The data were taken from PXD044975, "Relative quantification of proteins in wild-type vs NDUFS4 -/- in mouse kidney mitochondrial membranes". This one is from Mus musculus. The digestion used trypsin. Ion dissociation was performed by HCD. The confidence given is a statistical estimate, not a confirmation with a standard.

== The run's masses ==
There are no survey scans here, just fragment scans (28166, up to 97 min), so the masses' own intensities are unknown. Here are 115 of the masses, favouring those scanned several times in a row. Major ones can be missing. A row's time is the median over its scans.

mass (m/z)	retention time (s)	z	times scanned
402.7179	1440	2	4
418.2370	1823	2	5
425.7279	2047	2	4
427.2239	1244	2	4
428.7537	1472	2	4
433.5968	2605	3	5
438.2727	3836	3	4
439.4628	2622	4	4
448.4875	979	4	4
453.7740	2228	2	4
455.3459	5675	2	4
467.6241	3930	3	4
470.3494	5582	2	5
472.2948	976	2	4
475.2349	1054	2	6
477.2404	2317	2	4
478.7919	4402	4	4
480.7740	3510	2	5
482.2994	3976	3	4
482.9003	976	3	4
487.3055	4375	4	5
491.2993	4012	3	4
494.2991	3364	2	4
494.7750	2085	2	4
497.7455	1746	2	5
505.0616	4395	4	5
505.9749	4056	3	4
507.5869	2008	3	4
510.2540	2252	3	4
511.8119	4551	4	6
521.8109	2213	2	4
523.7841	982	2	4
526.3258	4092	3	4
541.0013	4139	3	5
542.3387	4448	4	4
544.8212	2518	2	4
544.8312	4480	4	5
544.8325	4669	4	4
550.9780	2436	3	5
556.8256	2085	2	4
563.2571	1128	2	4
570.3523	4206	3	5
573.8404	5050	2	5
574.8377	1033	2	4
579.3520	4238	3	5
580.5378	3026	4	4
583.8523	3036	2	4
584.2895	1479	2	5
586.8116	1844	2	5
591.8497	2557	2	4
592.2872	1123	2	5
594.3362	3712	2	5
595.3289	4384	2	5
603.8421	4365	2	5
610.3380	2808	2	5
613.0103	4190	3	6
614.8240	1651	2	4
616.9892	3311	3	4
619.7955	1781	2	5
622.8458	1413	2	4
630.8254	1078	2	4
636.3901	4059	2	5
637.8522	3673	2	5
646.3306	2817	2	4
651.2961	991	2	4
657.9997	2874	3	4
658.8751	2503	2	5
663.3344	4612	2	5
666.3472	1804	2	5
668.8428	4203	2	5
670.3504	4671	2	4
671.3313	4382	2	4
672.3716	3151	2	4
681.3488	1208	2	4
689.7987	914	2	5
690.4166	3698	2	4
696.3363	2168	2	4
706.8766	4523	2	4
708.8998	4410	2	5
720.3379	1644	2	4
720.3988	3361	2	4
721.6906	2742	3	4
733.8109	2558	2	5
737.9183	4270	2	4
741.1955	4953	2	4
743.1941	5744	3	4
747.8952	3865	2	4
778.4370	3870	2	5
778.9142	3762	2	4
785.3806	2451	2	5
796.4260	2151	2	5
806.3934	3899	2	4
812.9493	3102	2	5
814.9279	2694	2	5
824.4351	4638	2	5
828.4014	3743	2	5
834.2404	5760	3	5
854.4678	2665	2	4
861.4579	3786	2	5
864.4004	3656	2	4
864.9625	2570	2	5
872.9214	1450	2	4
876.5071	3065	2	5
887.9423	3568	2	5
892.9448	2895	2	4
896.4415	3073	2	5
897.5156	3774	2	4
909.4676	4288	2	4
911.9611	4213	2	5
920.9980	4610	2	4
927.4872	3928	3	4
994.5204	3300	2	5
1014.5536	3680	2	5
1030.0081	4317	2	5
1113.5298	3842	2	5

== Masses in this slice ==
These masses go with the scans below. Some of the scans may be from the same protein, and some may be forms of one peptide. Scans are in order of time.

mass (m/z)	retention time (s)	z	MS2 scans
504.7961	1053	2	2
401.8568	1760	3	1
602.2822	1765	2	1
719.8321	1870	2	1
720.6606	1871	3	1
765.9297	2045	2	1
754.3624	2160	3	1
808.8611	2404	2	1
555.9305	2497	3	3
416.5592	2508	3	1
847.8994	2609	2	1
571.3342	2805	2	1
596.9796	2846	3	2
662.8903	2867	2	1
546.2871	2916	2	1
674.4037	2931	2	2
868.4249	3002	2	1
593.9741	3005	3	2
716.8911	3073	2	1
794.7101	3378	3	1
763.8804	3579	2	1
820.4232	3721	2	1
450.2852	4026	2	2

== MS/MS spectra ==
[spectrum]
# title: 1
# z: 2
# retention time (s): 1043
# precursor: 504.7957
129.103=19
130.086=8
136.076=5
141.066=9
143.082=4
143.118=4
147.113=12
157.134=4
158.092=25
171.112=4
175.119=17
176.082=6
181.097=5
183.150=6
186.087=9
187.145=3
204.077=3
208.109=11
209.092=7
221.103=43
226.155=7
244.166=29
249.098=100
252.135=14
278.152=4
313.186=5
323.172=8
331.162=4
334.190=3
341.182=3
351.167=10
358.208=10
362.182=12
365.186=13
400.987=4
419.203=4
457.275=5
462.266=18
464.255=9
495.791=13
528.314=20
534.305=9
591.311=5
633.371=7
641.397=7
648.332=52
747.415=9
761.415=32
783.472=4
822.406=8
Plausible peptides: {"QPAAIAVNPK": "99%"}
Source protein: Low-density lipoprotein receptor-related protein 2 (Lrp2, A2ARV4)
Explained peaks: y1-H2O = 129.10; y1-NH3 = 130.09; y1 = 147.11; b2-H2O = 208.11; b2-NH3 = 209.09; y2-H2O = 226.16; y2 = 244.17; y3-NH3 = 341.18; b4-NH3 = 351.17; y3 = 358.21; y4 = 457.28; b5-NH3 = 464.26; precursor-H2O++ = 495.79; y5 = 528.31; b6-H2O = 534.31; b7-H2O = 633.37; y6 = 641.40; b8-H2O = 747.42; y8 = 783.47

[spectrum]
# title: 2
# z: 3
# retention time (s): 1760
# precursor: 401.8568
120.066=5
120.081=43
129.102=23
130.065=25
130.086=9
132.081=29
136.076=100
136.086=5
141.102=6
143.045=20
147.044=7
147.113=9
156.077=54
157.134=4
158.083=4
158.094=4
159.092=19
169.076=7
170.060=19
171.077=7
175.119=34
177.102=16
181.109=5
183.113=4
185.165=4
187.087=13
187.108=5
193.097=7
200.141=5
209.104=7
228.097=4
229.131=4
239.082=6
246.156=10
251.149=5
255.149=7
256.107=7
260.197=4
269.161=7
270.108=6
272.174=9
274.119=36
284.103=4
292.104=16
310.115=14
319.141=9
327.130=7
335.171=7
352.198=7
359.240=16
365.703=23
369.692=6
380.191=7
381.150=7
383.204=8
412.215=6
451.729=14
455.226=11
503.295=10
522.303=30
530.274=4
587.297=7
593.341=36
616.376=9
Plausible peptides: {"DWGDHAYIAR": "99%"}
Source protein: Low-density lipoprotein receptor-related protein 2 (Lrp2, A2ARV4)
Explained peaks: Imm-Y = 136.08; y1-NH3 = 158.09; Imm-W = 159.09; y1 = 175.12; y2-NH3 = 229.13; y2 = 246.16; a2 = 274.12; b2-H2O = 284.10; internal-GDH = 310.12; y3 = 359.24; y6++ = 365.70; internal-GDHA = 381.15; y8++ = 451.73; y4 = 522.30; y5 = 593.34

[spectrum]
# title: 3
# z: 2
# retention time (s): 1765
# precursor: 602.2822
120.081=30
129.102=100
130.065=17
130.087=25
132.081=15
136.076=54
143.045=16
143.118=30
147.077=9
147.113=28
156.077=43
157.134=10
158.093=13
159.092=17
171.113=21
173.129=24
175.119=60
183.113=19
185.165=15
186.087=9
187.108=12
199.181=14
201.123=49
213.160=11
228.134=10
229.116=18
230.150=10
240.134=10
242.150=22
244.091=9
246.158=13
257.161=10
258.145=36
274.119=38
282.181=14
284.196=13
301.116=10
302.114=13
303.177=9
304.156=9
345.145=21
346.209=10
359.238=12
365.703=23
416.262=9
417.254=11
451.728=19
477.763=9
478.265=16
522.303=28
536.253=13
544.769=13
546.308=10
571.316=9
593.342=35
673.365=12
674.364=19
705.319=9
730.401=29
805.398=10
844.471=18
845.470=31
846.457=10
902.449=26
Same neutral mass as scan 2, in a different charge state and at about the same time. The peaks in common include scan 2's y1, y2, y3, y4, y5, y6++ and y8++.
Plausible peptides: {"DWGDHAYIAR": "99%"}
Source protein: Low-density lipoprotein receptor-related protein 2 (Lrp2, A2ARV4)
Explained peaks: Imm-Y = 136.08; y1-NH3 = 158.09; Imm-W = 159.09; y1 = 175.12; y2 = 246.16; a2 = 274.12; b2 = 302.11; y3 = 359.24; y6++ = 365.70; y8++ = 451.73; y4 = 522.30; y9-NH3++ = 536.25; y9++ = 544.77; y5 = 593.34; y6 = 730.40; y8 = 902.45

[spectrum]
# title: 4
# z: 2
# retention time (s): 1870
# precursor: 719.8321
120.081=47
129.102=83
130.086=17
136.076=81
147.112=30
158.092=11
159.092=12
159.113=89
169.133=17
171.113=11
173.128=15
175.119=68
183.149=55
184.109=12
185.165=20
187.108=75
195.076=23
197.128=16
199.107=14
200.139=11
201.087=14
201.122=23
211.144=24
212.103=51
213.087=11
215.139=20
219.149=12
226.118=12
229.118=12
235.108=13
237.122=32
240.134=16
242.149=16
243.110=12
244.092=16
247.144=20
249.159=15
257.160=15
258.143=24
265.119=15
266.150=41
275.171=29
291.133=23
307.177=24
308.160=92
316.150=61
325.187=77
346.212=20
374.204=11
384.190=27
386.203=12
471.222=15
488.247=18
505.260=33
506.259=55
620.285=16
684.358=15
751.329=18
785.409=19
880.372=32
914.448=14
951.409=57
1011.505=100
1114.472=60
Plausible peptides: {"NPIYAEMDTEQK": "99%"}
Source protein: Low-density lipoprotein receptor-related protein 2 (Lrp2, A2ARV4)
Explained peaks: y1-H2O = 129.10; y1-NH3 = 130.09; Imm-Y = 136.08; y1 = 147.11; a2 = 184.11; b2-NH3 = 195.08; b2 = 212.10; y2-H2O = 257.16; y2-NH3 = 258.14; y2 = 275.17; b3-H2O = 307.18; b3-NH3 = 308.16; b3 = 325.19; internal-PIY = 374.20; y3-H2O = 386.20; b4-NH3 = 471.22; b4 = 488.25; y4 = 505.26; y5 = 620.29; y6 = 751.33; y7 = 880.37; y8 = 951.41; y9 = 1114.47

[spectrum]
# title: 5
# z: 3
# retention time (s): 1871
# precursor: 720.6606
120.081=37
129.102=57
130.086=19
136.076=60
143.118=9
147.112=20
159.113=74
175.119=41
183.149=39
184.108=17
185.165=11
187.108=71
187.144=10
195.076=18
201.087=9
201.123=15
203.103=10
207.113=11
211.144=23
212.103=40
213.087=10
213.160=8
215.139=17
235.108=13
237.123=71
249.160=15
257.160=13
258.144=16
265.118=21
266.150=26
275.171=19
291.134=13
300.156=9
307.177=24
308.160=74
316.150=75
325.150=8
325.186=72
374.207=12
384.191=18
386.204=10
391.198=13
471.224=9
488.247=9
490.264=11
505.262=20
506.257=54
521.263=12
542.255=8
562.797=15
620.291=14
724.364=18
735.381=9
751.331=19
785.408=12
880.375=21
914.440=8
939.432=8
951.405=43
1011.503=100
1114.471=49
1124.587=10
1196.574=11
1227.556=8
Plausible peptides: {"QTTNFENPIYAEMDTEQK via the M+1 peak": "99%"}
Source protein: Low-density lipoprotein receptor-related protein 2 (Lrp2, A2ARV4)
Explained peaks: Imm-F = 120.08; y1-H2O = 129.10; y1-NH3 = 130.09; Imm-Y = 136.08; y1 = 147.11; b2-H2O = 212.10; b2-NH3 = 213.09; y2-H2O = 257.16; y2-NH3 = 258.14; y2 = 275.17; internal-NPI = 325.19; internal-PIY = 374.21; y3-H2O = 386.20; internal-NPIY = 488.25; y4 = 505.26; y5 = 620.29; y6 = 751.33; y7 = 880.38; y8 = 951.41; y9 = 1114.47; y10 = 1227.56

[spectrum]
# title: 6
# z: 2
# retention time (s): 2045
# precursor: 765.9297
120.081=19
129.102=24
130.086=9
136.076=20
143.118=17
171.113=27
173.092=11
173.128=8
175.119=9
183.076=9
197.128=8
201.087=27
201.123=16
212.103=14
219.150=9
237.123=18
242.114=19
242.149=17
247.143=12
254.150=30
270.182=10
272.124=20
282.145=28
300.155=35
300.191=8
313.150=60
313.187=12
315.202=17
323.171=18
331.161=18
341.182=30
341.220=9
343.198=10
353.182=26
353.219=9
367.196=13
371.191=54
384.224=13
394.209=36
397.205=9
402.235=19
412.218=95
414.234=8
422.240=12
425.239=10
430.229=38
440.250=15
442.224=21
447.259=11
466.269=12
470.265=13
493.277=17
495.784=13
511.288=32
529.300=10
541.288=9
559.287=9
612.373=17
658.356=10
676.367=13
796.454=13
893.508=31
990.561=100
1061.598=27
Plausible peptides: {"EAVAVAPPPSPSLPAK": "98%"}
Source protein: Low-density lipoprotein receptor-related protein 2 (Lrp2, A2ARV4)
Explained peaks: y1-H2O = 129.10; y1-NH3 = 130.09; a2 = 173.09; b2-H2O = 183.08; b2 = 201.09; y2-NH3 = 201.12; internal-AVA = 242.15; internal-VAV = 270.18; internal-SPS = 272.12; b3-H2O = 282.15; b3 = 300.16; y3 = 315.20; internal-AVAV = 341.22; a4 = 343.20; b4-H2O = 353.18; b4 = 371.19; y9++ = 447.26; internal-PSLPA = 466.27; b5 = 470.27; y10++ = 495.78; y6 = 612.37; y8 = 796.45; y9 = 893.51; y10 = 990.56; y11 = 1061.60

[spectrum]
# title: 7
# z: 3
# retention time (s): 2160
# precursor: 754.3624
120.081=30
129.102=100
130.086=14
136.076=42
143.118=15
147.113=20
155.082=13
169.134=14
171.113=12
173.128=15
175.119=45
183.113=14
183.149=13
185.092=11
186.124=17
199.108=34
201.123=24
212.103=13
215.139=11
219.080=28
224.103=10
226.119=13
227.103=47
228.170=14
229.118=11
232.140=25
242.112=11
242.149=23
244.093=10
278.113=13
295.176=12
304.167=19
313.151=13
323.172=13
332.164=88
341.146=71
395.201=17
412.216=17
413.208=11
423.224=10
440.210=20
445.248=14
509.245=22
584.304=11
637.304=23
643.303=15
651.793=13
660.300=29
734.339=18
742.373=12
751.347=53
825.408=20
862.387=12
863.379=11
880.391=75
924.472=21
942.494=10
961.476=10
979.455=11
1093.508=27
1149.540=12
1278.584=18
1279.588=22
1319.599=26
Plausible peptides: {"GPSVSSQVTVPENVENQNYGR": "99%"}
Source protein: Low-density lipoprotein receptor-related protein 2 (Lrp2, A2ARV4)
Explained peaks: Imm-Y = 136.08; b2 = 155.08; y1 = 175.12; b3-H2O = 224.10; y2 = 232.14; b3 = 242.11; b4-H2O = 323.17; internal-PEN = 341.15; y3 = 395.20; y4 = 509.25; y5 = 637.30; b7 = 643.30; y11-NH3++ = 651.79; y11++ = 660.30; b8 = 742.37; y6 = 751.35; b9-H2O = 825.41; y7-H2O = 862.39; y7 = 880.39; b10-H2O = 924.47; b10 = 942.49; y8 = 979.46; y9 = 1093.51; y11 = 1319.60

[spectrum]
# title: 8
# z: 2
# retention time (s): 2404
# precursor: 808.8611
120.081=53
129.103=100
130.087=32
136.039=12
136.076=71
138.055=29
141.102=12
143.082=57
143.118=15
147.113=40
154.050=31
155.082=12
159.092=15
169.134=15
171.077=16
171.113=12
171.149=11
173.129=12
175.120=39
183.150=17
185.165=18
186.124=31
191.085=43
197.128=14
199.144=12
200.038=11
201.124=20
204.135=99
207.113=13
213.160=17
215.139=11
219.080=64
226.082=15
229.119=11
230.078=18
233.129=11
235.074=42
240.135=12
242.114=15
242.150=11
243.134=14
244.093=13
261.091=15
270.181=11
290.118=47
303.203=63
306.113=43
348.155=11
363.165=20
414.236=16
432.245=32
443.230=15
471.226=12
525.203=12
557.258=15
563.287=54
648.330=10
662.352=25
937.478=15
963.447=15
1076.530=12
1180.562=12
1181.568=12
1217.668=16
Plausible peptides: {"SMAM(ox)NEQFVMEVGK": "75%", "SM(ox)AMNEQFVMEVGK": "20%"}
Same sequence; the site is what is uncertain.
Source protein: Low-density lipoprotein receptor-related protein 2 (Lrp2, A2ARV4)
Explained peaks for the first candidate: Imm-F = 120.08; y1-H2O = 129.10; y1-NH3 = 130.09; y1 = 147.11; y2-H2O = 186.12; a2 = 191.09; y2 = 204.14; b2 = 219.08; b3 = 290.12; y3 = 303.20; y4-H2O = 414.24; y4 = 432.25; y5 = 563.29; y6 = 662.35; y8 = 937.48; y10 = 1180.56; y10 isotope = 1181.57

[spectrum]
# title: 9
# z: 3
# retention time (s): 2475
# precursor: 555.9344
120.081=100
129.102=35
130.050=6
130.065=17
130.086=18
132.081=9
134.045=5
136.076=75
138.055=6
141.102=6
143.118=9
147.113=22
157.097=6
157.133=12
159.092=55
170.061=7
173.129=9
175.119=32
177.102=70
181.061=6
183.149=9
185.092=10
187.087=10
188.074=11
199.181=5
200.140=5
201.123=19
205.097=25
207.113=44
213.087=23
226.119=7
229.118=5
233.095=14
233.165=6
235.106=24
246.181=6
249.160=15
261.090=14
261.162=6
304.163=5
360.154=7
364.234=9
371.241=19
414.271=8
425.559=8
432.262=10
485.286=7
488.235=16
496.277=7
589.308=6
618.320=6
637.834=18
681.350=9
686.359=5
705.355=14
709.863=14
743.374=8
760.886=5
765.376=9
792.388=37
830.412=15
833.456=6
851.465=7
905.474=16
Plausible peptides: {"AYLPDFESGSNNPVR": "99%"}
Source protein: Low-density lipoprotein receptor-related protein 2 (Lrp2, A2ARV4)
Explained peaks: Imm-F = 120.08; Imm-Y = 136.08; y1 = 175.12; a2 = 207.11; b2 = 235.11; internal-PDF = 360.15; y3 = 371.24; y4 = 485.29; y6 = 686.36; y7 = 743.37; y8 = 830.41

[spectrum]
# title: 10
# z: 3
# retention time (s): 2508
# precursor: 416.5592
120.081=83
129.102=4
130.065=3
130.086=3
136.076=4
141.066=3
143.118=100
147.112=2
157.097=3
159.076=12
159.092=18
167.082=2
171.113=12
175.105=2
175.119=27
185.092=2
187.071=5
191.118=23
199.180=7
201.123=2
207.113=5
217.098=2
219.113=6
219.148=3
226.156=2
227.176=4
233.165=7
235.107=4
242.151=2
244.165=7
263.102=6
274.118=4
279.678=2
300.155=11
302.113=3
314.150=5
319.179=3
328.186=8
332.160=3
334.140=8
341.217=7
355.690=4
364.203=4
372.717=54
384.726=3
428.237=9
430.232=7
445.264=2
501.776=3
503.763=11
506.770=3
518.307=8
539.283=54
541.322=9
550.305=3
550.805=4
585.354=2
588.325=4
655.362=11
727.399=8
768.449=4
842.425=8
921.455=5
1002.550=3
Plausible peptides: {"GIAFDWINRR": "99%"}
Source protein: Low-density lipoprotein receptor-related protein 2 (Lrp2, A2ARV4)
Explained peaks: Imm-F = 120.08; a2 = 143.12; Imm-W = 159.09; b2 = 171.11; y1 = 175.12; internal-AF-CO = 191.12; internal-AF = 219.11; internal-FD-CO = 235.11; b3 = 242.15; internal-FD = 263.10; internal-DW-CO = 274.12; y4++ = 279.68; internal-DW = 302.11; internal-AFD = 334.14; y5-NH3++ = 364.20; y5++ = 372.72; y3-NH3 = 428.24; y6++ = 430.23; y3 = 445.26; y7++ = 503.76; y8++ = 539.28; y4-NH3 = 541.32; y5-NH3 = 727.40; y6-NH3 = 842.43

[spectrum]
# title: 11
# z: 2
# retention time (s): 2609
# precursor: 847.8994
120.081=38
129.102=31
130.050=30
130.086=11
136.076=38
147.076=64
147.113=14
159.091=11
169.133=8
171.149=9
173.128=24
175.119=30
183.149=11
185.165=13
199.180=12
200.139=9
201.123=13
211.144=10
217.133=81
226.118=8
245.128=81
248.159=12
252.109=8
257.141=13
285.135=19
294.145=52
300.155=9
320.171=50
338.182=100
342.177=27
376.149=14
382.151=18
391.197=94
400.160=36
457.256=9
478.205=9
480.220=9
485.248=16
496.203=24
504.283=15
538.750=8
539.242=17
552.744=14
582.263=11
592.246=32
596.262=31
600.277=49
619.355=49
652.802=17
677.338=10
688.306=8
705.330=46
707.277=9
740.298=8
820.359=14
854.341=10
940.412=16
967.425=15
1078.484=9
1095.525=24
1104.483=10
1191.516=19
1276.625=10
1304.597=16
Plausible peptides: {"SLHFDPQDHNLPFQ": "99%"}
Source protein: Low-density lipoprotein receptor-related protein 2 (Lrp2, A2ARV4)
Explained peaks: Imm-F = 120.08; y1-NH3 = 130.05; y1 = 147.08; a2 = 173.13; internal-LP-CO = 183.15; b2 = 201.12; internal-LP = 211.14; internal-PF-CO = 217.13; internal-PQ = 226.12; internal-PF = 245.13; internal-HN = 252.11; internal-HF-CO = 257.14; internal-HF = 285.14; y2 = 294.15; b3-H2O = 320.17; b3 = 338.18; y3 = 391.20; internal-HFD = 400.16; a4 = 457.26; internal-PQDH = 478.21; internal-DHNL = 480.22; b4 = 485.25; y4 = 504.28; b9++ = 539.24; b5-H2O = 582.26; internal-PQDHN = 592.25; b10++ = 596.26; b5 = 600.28; b11++ = 652.80; internal-PQDHNL = 705.33; b8 = 940.41; y9-NH3 = 1078.48; y9 = 1095.53; b10 = 1191.52; b11 = 1304.60

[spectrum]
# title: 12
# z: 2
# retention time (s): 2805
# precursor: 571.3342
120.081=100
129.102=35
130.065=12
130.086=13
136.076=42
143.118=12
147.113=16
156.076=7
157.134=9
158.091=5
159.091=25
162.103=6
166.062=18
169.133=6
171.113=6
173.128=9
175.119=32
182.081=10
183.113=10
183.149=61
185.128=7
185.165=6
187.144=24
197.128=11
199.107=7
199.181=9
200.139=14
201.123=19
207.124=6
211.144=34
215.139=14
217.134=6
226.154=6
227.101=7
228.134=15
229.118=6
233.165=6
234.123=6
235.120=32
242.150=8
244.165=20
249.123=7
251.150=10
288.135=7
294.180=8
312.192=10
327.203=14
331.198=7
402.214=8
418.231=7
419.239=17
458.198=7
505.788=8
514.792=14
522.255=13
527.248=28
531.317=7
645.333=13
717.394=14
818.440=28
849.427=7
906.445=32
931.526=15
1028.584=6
Plausible peptides: {"LPLTWLSSPK": "99%"}
Source protein: NADH-ubiquinone oxidoreductase chain 4 (Mtnd4, P03911)
Explained peaks: y1-H2O = 129.10; y1-NH3 = 130.09; y1 = 147.11; Imm-W = 159.09; a2 = 183.15; b2 = 211.14; y2-H2O = 226.15; y2 = 244.17; internal-PLT-H2O = 294.18; internal-PLT = 312.19; y3 = 331.20; y4 = 418.23; y9-H2O++ = 505.79; y9++ = 514.79; y5 = 531.32; y6 = 717.39; y7 = 818.44; y8 = 931.53; y9 = 1028.58

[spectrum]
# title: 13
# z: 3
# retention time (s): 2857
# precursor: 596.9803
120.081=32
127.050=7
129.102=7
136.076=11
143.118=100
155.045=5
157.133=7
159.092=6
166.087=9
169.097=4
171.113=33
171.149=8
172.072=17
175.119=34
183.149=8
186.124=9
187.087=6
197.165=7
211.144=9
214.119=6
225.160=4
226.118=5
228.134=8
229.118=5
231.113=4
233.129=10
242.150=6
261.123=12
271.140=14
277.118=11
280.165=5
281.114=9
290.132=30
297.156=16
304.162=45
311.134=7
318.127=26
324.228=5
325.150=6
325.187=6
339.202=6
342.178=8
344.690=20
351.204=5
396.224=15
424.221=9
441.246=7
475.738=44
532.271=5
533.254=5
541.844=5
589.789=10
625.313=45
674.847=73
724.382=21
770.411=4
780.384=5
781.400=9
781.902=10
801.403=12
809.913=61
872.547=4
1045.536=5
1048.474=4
Plausible peptides: {"GLGNVVALDFDRVEER": "99%"}
Source protein: Low-density lipoprotein receptor-related protein 2 (Lrp2, A2ARV4)
Explained peaks: Imm-F = 120.08; a2 = 143.12; b2 = 171.11; internal-GN = 172.07; y1 = 175.12; internal-NV-CO = 186.12; internal-NV = 214.12; b3 = 228.13; internal-LD = 229.12; internal-GNV = 271.14; y2 = 304.16; b4-NH3 = 325.15; b4 = 342.18; y5++ = 344.69; b5-NH3 = 424.22; b5 = 441.25; y7++ = 475.74; y4 = 532.27; y8++ = 533.25; y9++ = 589.79; y10++ = 625.31; y11++ = 674.85; y12++ = 724.38; y13++ = 781.40; y13++ isotope = 781.90; y14-NH3++ = 801.40; y14++ = 809.91; y8-NH3 = 1048.47

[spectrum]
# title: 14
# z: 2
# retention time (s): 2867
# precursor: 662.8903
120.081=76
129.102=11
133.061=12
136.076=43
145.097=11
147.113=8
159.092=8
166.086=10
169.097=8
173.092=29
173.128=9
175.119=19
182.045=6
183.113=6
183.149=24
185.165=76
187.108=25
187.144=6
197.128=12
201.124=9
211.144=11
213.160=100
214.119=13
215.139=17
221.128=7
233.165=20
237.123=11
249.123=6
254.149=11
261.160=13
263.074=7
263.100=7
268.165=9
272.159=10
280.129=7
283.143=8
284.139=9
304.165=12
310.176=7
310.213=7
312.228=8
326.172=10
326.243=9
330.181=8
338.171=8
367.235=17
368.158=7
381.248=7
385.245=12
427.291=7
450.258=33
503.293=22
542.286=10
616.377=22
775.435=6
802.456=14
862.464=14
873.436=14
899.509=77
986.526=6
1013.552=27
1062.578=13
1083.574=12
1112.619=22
Plausible peptides: {"LVVNPWLTQVR": "99%"}
Source protein: Low-density lipoprotein receptor-related protein 2 (Lrp2, A2ARV4)
Explained peaks: Imm-W = 159.09; y1 = 175.12; a2 = 185.17; b2 = 213.16; b3 = 312.23; y7++ = 450.26; y4 = 503.29; y5 = 616.38; y6 = 802.46; y7 = 899.51; y8 = 1013.55; y9 = 1112.62

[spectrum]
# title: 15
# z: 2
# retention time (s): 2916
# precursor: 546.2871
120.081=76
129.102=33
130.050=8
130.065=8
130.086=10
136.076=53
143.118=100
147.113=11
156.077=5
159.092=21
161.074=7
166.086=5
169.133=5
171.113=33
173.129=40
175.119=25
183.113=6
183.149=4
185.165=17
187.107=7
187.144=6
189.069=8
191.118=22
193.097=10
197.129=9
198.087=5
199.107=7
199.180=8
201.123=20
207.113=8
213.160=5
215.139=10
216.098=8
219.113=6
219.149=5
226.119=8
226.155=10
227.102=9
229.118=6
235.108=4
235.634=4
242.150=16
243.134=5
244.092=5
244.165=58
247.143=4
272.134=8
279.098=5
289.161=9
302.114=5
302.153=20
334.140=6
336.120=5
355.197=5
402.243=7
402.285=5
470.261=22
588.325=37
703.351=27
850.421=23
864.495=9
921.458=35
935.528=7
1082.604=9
Relative to scan 10, this peptide measures about 156.10 Da lighter. Recurring here: scan 10's b2, b3 and y1. Shifted by that mass: scan 10's y3 to 289.16 (y2 here).
Plausible peptides: {"GIAFDWINR": "99%"}
Source protein: Low-density lipoprotein receptor-related protein 2 (Lrp2, A2ARV4)
Explained peaks: Imm-F = 120.08; a2 = 143.12; Imm-W = 159.09; b2 = 171.11; y1 = 175.12; internal-AF-CO = 191.12; internal-AF = 219.11; b3 = 242.15; y2-NH3 = 272.13; y2 = 289.16; internal-DW = 302.11; internal-AFD = 334.14; y3 = 402.24; y4 = 588.33; y5 = 703.35; y6 = 850.42; y7 = 921.46

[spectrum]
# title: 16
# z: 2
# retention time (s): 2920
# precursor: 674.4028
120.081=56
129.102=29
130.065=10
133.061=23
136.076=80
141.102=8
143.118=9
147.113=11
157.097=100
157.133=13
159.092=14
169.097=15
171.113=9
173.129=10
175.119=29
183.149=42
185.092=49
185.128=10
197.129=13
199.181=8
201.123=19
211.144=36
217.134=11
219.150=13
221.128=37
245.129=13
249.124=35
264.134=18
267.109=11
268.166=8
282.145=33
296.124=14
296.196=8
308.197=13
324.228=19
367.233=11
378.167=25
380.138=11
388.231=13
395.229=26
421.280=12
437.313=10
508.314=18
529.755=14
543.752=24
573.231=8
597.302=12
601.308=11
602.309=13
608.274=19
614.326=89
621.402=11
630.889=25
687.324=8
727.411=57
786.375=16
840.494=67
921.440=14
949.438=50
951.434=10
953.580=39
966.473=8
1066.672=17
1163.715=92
Plausible peptides: {"SPPLLLLPENVR": "99%"}
Source protein: Low-density lipoprotein receptor-related protein 2 (Lrp2, A2ARV4)
Explained peaks: a2 = 157.10; y1 = 175.12; internal-PL-CO = 183.15; b2 = 185.09; internal-PL = 211.14; b3-H2O = 264.13; b3 = 282.15; internal-PPL = 308.20; internal-PLL = 324.23; a4 = 367.23; y3 = 388.23; b4 = 395.23; internal-PPLL = 421.28; internal-PLLL = 437.31; b5 = 508.31; y5-NH3 = 597.30; y5 = 614.33; b6 = 621.40; y11++ = 630.89; y6 = 727.41; y7 = 840.49; y8 = 953.58; y9 = 1066.67; y10 = 1163.72

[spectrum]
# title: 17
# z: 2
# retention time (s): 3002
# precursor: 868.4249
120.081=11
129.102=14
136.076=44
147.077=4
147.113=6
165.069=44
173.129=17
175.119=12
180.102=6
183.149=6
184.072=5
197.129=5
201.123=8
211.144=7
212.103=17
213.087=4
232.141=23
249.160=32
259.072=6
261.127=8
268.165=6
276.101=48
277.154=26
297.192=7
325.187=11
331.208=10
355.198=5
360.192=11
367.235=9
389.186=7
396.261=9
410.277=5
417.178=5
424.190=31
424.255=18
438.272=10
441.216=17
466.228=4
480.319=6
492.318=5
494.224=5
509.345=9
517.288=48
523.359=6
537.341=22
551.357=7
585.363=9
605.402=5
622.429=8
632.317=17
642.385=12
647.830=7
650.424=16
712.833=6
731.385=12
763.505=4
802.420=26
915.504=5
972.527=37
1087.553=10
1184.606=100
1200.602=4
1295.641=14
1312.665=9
Plausible peptides: {"YLM(ox)QPDGLAVDWVGR": "99%"}
Source protein: Low-density lipoprotein receptor-related protein 2 (Lrp2, A2ARV4)
Explained peaks: Imm-Y = 136.08; y1 = 175.12; internal-PD = 213.09; y2 = 232.14; a2 = 249.16; internal-LM(ox) = 261.13; internal-M(ox)Q = 276.10; b2 = 277.15; y3 = 331.21; b3-CH4SO = 360.19; internal-LM(ox)Q = 389.19; b3 = 424.19; y4 = 517.29; y5 = 632.32; y12-H2O++ = 647.83; y6 = 731.39; y7 = 802.42; y8 = 915.50; y9 = 972.53; y10 = 1087.55; y11 = 1184.61; y12-NH3 = 1295.64; y12 = 1312.67

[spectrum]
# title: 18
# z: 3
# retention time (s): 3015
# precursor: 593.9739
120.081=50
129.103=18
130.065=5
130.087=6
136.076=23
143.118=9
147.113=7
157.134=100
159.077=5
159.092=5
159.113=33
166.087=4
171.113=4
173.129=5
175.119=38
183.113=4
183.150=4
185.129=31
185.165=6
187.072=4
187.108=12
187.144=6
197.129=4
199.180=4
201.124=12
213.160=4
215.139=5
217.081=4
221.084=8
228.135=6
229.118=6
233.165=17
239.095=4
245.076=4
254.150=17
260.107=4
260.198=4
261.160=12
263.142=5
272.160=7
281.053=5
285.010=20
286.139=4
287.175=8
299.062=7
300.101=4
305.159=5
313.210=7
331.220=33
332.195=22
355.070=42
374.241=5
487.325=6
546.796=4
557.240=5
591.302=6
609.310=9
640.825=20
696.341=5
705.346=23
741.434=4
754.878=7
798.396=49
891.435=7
Plausible peptides: {"AISVEGMAIALDYDRR": "99%"}
Source protein: Low-density lipoprotein receptor-related protein 2 (Lrp2, A2ARV4)
Explained peaks: Imm-Y = 136.08; a2 = 157.13; internal-EG-CO = 159.08; internal-SV-CO = 159.11; internal-IS-CO = 173.13; y1 = 175.12; internal-IS-H2O = 183.11; b2 = 185.13; internal-EG = 187.07; internal-SV = 187.11; internal-IS = 201.12; internal-VE = 229.12; b3-H2O = 254.15; internal-GMA = 260.11; b3 = 272.16; internal-VEG = 286.14; y4++ = 305.16; y2-H2O = 313.21; y2 = 331.22; y9++ = 546.80; y4-H2O = 591.30; y4 = 609.31; y11++ = 640.83; y12-H2O++ = 696.34; y12++ = 705.35; y13++ = 754.88; y14++ = 798.40; y7-NH3 = 891.44

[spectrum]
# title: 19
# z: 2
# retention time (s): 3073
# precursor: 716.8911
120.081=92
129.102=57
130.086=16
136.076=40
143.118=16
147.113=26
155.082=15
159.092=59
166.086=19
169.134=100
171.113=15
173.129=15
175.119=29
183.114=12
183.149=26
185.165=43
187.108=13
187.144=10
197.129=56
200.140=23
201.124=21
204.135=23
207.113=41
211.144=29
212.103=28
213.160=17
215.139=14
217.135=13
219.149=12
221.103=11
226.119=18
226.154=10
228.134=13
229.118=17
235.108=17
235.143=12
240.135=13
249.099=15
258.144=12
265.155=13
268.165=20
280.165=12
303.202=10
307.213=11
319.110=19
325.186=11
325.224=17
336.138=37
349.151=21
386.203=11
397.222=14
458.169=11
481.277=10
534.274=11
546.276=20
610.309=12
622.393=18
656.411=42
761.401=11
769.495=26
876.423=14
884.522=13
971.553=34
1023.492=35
Plausible peptides: {"SFNISDIPVTAIR": "99%"}
Source protein: Dimethylglycine dehydrogenase, mitochondrial (Dmgdh, Q9DBT9)
Explained peaks: Imm-F = 120.08; y1 = 175.12; a2 = 207.11; b2 = 235.11; b3 = 349.15; y6 = 656.41; y7 = 769.50; y8 = 884.52; y9 = 971.55

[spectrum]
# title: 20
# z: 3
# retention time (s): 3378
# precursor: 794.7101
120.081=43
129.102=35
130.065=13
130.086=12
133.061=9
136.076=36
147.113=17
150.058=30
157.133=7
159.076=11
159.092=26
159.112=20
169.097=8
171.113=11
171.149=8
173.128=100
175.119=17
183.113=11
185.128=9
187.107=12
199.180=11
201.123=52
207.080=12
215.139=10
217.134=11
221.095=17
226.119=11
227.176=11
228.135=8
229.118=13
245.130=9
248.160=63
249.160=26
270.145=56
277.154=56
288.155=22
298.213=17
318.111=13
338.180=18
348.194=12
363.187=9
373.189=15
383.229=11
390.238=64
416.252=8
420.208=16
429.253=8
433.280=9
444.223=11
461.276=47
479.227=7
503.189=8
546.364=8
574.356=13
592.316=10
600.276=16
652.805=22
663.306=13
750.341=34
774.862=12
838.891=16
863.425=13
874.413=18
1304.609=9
Against scan 11, the neutral mass is about 687.32 Da heavier. The peaks in common include scan 11's b2, b3, b5, b11 and b11++.
Plausible peptides: {"SLHFDPQDHNLPFQAISVEGM": "90%"}
Source protein: Low-density lipoprotein receptor-related protein 2 (Lrp2, A2ARV4)
Explained peaks: Imm-F = 120.08; y1 = 150.06; a2 = 173.13; b2-H2O = 183.11; b2 = 201.12; y2 = 207.08; y3-H2O = 318.11; b3 = 338.18; internal-PFQ = 373.19; internal-PFQA = 444.22; b5 = 600.28; b11++ = 652.81; b13++ = 774.86; b14++ = 838.89; b15++ = 874.41; b11 = 1304.61

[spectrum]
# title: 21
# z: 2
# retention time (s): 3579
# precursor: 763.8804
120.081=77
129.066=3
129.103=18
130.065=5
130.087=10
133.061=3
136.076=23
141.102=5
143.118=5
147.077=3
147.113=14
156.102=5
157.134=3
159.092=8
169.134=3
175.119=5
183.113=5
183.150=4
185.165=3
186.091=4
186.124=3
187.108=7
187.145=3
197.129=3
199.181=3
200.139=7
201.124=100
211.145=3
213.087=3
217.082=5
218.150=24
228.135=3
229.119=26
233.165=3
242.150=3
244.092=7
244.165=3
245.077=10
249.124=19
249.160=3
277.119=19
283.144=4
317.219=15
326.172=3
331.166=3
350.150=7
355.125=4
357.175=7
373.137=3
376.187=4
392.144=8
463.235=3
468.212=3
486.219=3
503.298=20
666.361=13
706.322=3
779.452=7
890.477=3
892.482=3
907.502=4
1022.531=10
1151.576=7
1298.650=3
Plausible peptides: {"DIFEDQLYWVAK": "99%"}
Source protein: Low-density lipoprotein receptor-related protein 2 (Lrp2, A2ARV4)
Explained peaks: Imm-F = 120.08; y1-H2O = 129.10; y1-NH3 = 130.09; Imm-Y = 136.08; y1 = 147.11; Imm-W = 159.09; y2-H2O = 200.14; a2 = 201.12; internal-ED-CO = 217.08; y2 = 218.15; b2 = 229.12; internal-QL = 242.15; internal-DQ = 244.09; internal-ED = 245.08; internal-FE-CO = 249.12; internal-FE = 277.12; y3 = 317.22; internal-YW = 350.15; internal-EDQ-H2O = 355.13; internal-DQL = 357.18; internal-EDQ = 373.14; b3 = 376.19; internal-FED = 392.14; internal-LYW = 463.24; internal-EDQL = 486.22; y4 = 503.30; y5 = 666.36; y6 = 779.45; y7-NH3 = 890.48; y7 = 907.50; y8 = 1022.53; y9 = 1151.58; y10 = 1298.65

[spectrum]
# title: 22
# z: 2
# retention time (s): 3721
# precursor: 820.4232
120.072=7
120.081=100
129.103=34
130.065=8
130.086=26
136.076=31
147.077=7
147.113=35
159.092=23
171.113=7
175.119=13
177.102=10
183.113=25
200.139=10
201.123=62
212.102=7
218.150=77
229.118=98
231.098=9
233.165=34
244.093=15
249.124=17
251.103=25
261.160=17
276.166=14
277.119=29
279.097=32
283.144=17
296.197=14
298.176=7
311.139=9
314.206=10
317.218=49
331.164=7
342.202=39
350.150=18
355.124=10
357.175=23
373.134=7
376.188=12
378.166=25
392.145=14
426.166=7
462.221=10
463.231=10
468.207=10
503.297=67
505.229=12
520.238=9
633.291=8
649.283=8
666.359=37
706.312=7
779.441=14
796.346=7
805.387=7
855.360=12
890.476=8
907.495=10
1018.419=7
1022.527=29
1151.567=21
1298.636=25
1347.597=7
Relative to scan 21, the neutral mass is about 113.09 Da heavier. Recurring here: scan 21's y3, y4, y5, y6, y7, y8, y9 and y10. Moved by the same mass: scan 21's b2 to 342.20 (b3 here).
Plausible peptides: {"LDIFEDQLYWVAK": "99%"}
Source protein: Low-density lipoprotein receptor-related protein 2 (Lrp2, A2ARV4)
Explained peaks: Imm-F = 120.08; y1-H2O = 129.10; y1-NH3 = 130.09; Imm-Y = 136.08; y1 = 147.11; Imm-W = 159.09; internal-VA = 171.11; y2-H2O = 200.14; a2 = 201.12; y2 = 218.15; b2 = 229.12; internal-IF-CO = 233.17; internal-DQ = 244.09; internal-FE-CO = 249.12; internal-IF = 261.16; internal-FE = 277.12; a3 = 314.21; y3 = 317.22; b3 = 342.20; internal-YW = 350.15; internal-EDQ-H2O = 355.12; internal-DQL = 357.18; internal-EDQ = 373.13; internal-DIF = 376.19; internal-FED = 392.15; internal-LYW = 463.23; y4 = 503.30; internal-DIFE = 505.23; internal-DQLY = 520.24; y5 = 666.36; y6 = 779.44; y7-NH3 = 890.48; y7 = 907.50; y8 = 1022.53; y9 = 1151.57; y10 = 1298.64

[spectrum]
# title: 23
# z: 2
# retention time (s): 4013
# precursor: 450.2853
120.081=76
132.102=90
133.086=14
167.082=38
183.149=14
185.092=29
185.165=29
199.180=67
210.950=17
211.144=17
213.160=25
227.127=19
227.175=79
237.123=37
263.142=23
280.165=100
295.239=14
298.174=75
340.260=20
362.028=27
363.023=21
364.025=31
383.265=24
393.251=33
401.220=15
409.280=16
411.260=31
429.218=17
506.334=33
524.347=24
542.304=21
Plausible peptides: {"IILPSLML": "90%", "IIIPSLML": "5%"}
The sequence fits with Ile and with Leu.
Source protein: NADH-ubiquinone oxidoreductase chain 4 (Mtnd4, P03911)
Explained peaks for the first candidate: y1 = 132.10; a2 = 199.18; b2 = 227.18; y2 = 263.14; internal-LPS-H2O = 280.17; internal-LPS = 298.17; b3 = 340.26; internal-ILPS = 411.26; internal-PSLM = 429.22; b5-H2O = 506.33; b5 = 524.35; y5-H2O = 542.30

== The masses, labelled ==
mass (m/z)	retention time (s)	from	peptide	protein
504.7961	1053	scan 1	QPAAIAVNPK	Lrp2
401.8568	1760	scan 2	DWGDHAYIAR	Lrp2
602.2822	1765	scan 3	DWGDHAYIAR	Lrp2
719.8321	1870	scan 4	NPIYAEMDTEQK	Lrp2
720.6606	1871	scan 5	QTTNFENPIYAEMDTEQK via the M+1 peak	Lrp2
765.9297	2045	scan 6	EAVAVAPPPSPSLPAK	Lrp2
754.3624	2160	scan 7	GPSVSSQVTVPENVENQNYGR	Lrp2
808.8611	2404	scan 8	SMAM(ox)NEQFVMEVGK (site uncertain)	Lrp2
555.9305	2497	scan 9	AYLPDFESGSNNPVR	Lrp2
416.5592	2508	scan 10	GIAFDWINRR	Lrp2
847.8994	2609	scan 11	SLHFDPQDHNLPFQ	Lrp2
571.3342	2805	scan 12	LPLTWLSSPK	Mtnd4
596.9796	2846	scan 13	GLGNVVALDFDRVEER	Lrp2
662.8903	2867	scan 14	LVVNPWLTQVR	Lrp2
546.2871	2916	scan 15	GIAFDWINR	Lrp2
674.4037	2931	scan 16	SPPLLLLPENVR	Lrp2
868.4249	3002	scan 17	YLM(ox)QPDGLAVDWVGR	Lrp2
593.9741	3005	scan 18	AISVEGMAIALDYDRR	Lrp2
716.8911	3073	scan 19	SFNISDIPVTAIR	Dmgdh
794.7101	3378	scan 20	SLHFDPQDHNLPFQAISVEGM	Lrp2
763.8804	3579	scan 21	DIFEDQLYWVAK	Lrp2
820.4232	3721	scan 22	LDIFEDQLYWVAK	Lrp2
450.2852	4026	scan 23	IILPSLML	Mtnd4

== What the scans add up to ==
- Scans 1, 2, 3, 4, 5, 6, 7, 8, 9, 10, 11, 13, 14, 15, 16, 17, 18, 20, 21 and 22: 19 peptides of Low-density lipoprotein receptor-related protein 2 (Lrp2, A2ARV4). These scans cover residues 2401-2430, 2471-2480, 3227-3242, 3341-3350, 4054-4065, 4120-4134, 4142-4156, 4188-4197, 4279-4291, 4311-4321, 4504-4517, 4542-4562 and 4597-4630 of its 4660 residues.
- Scans 12 and 23: 2 peptides of NADH-ubiquinone oxidoreductase chain 4 (Mtnd4, P03911). These scans cover residues 4-21 of its 459 residues.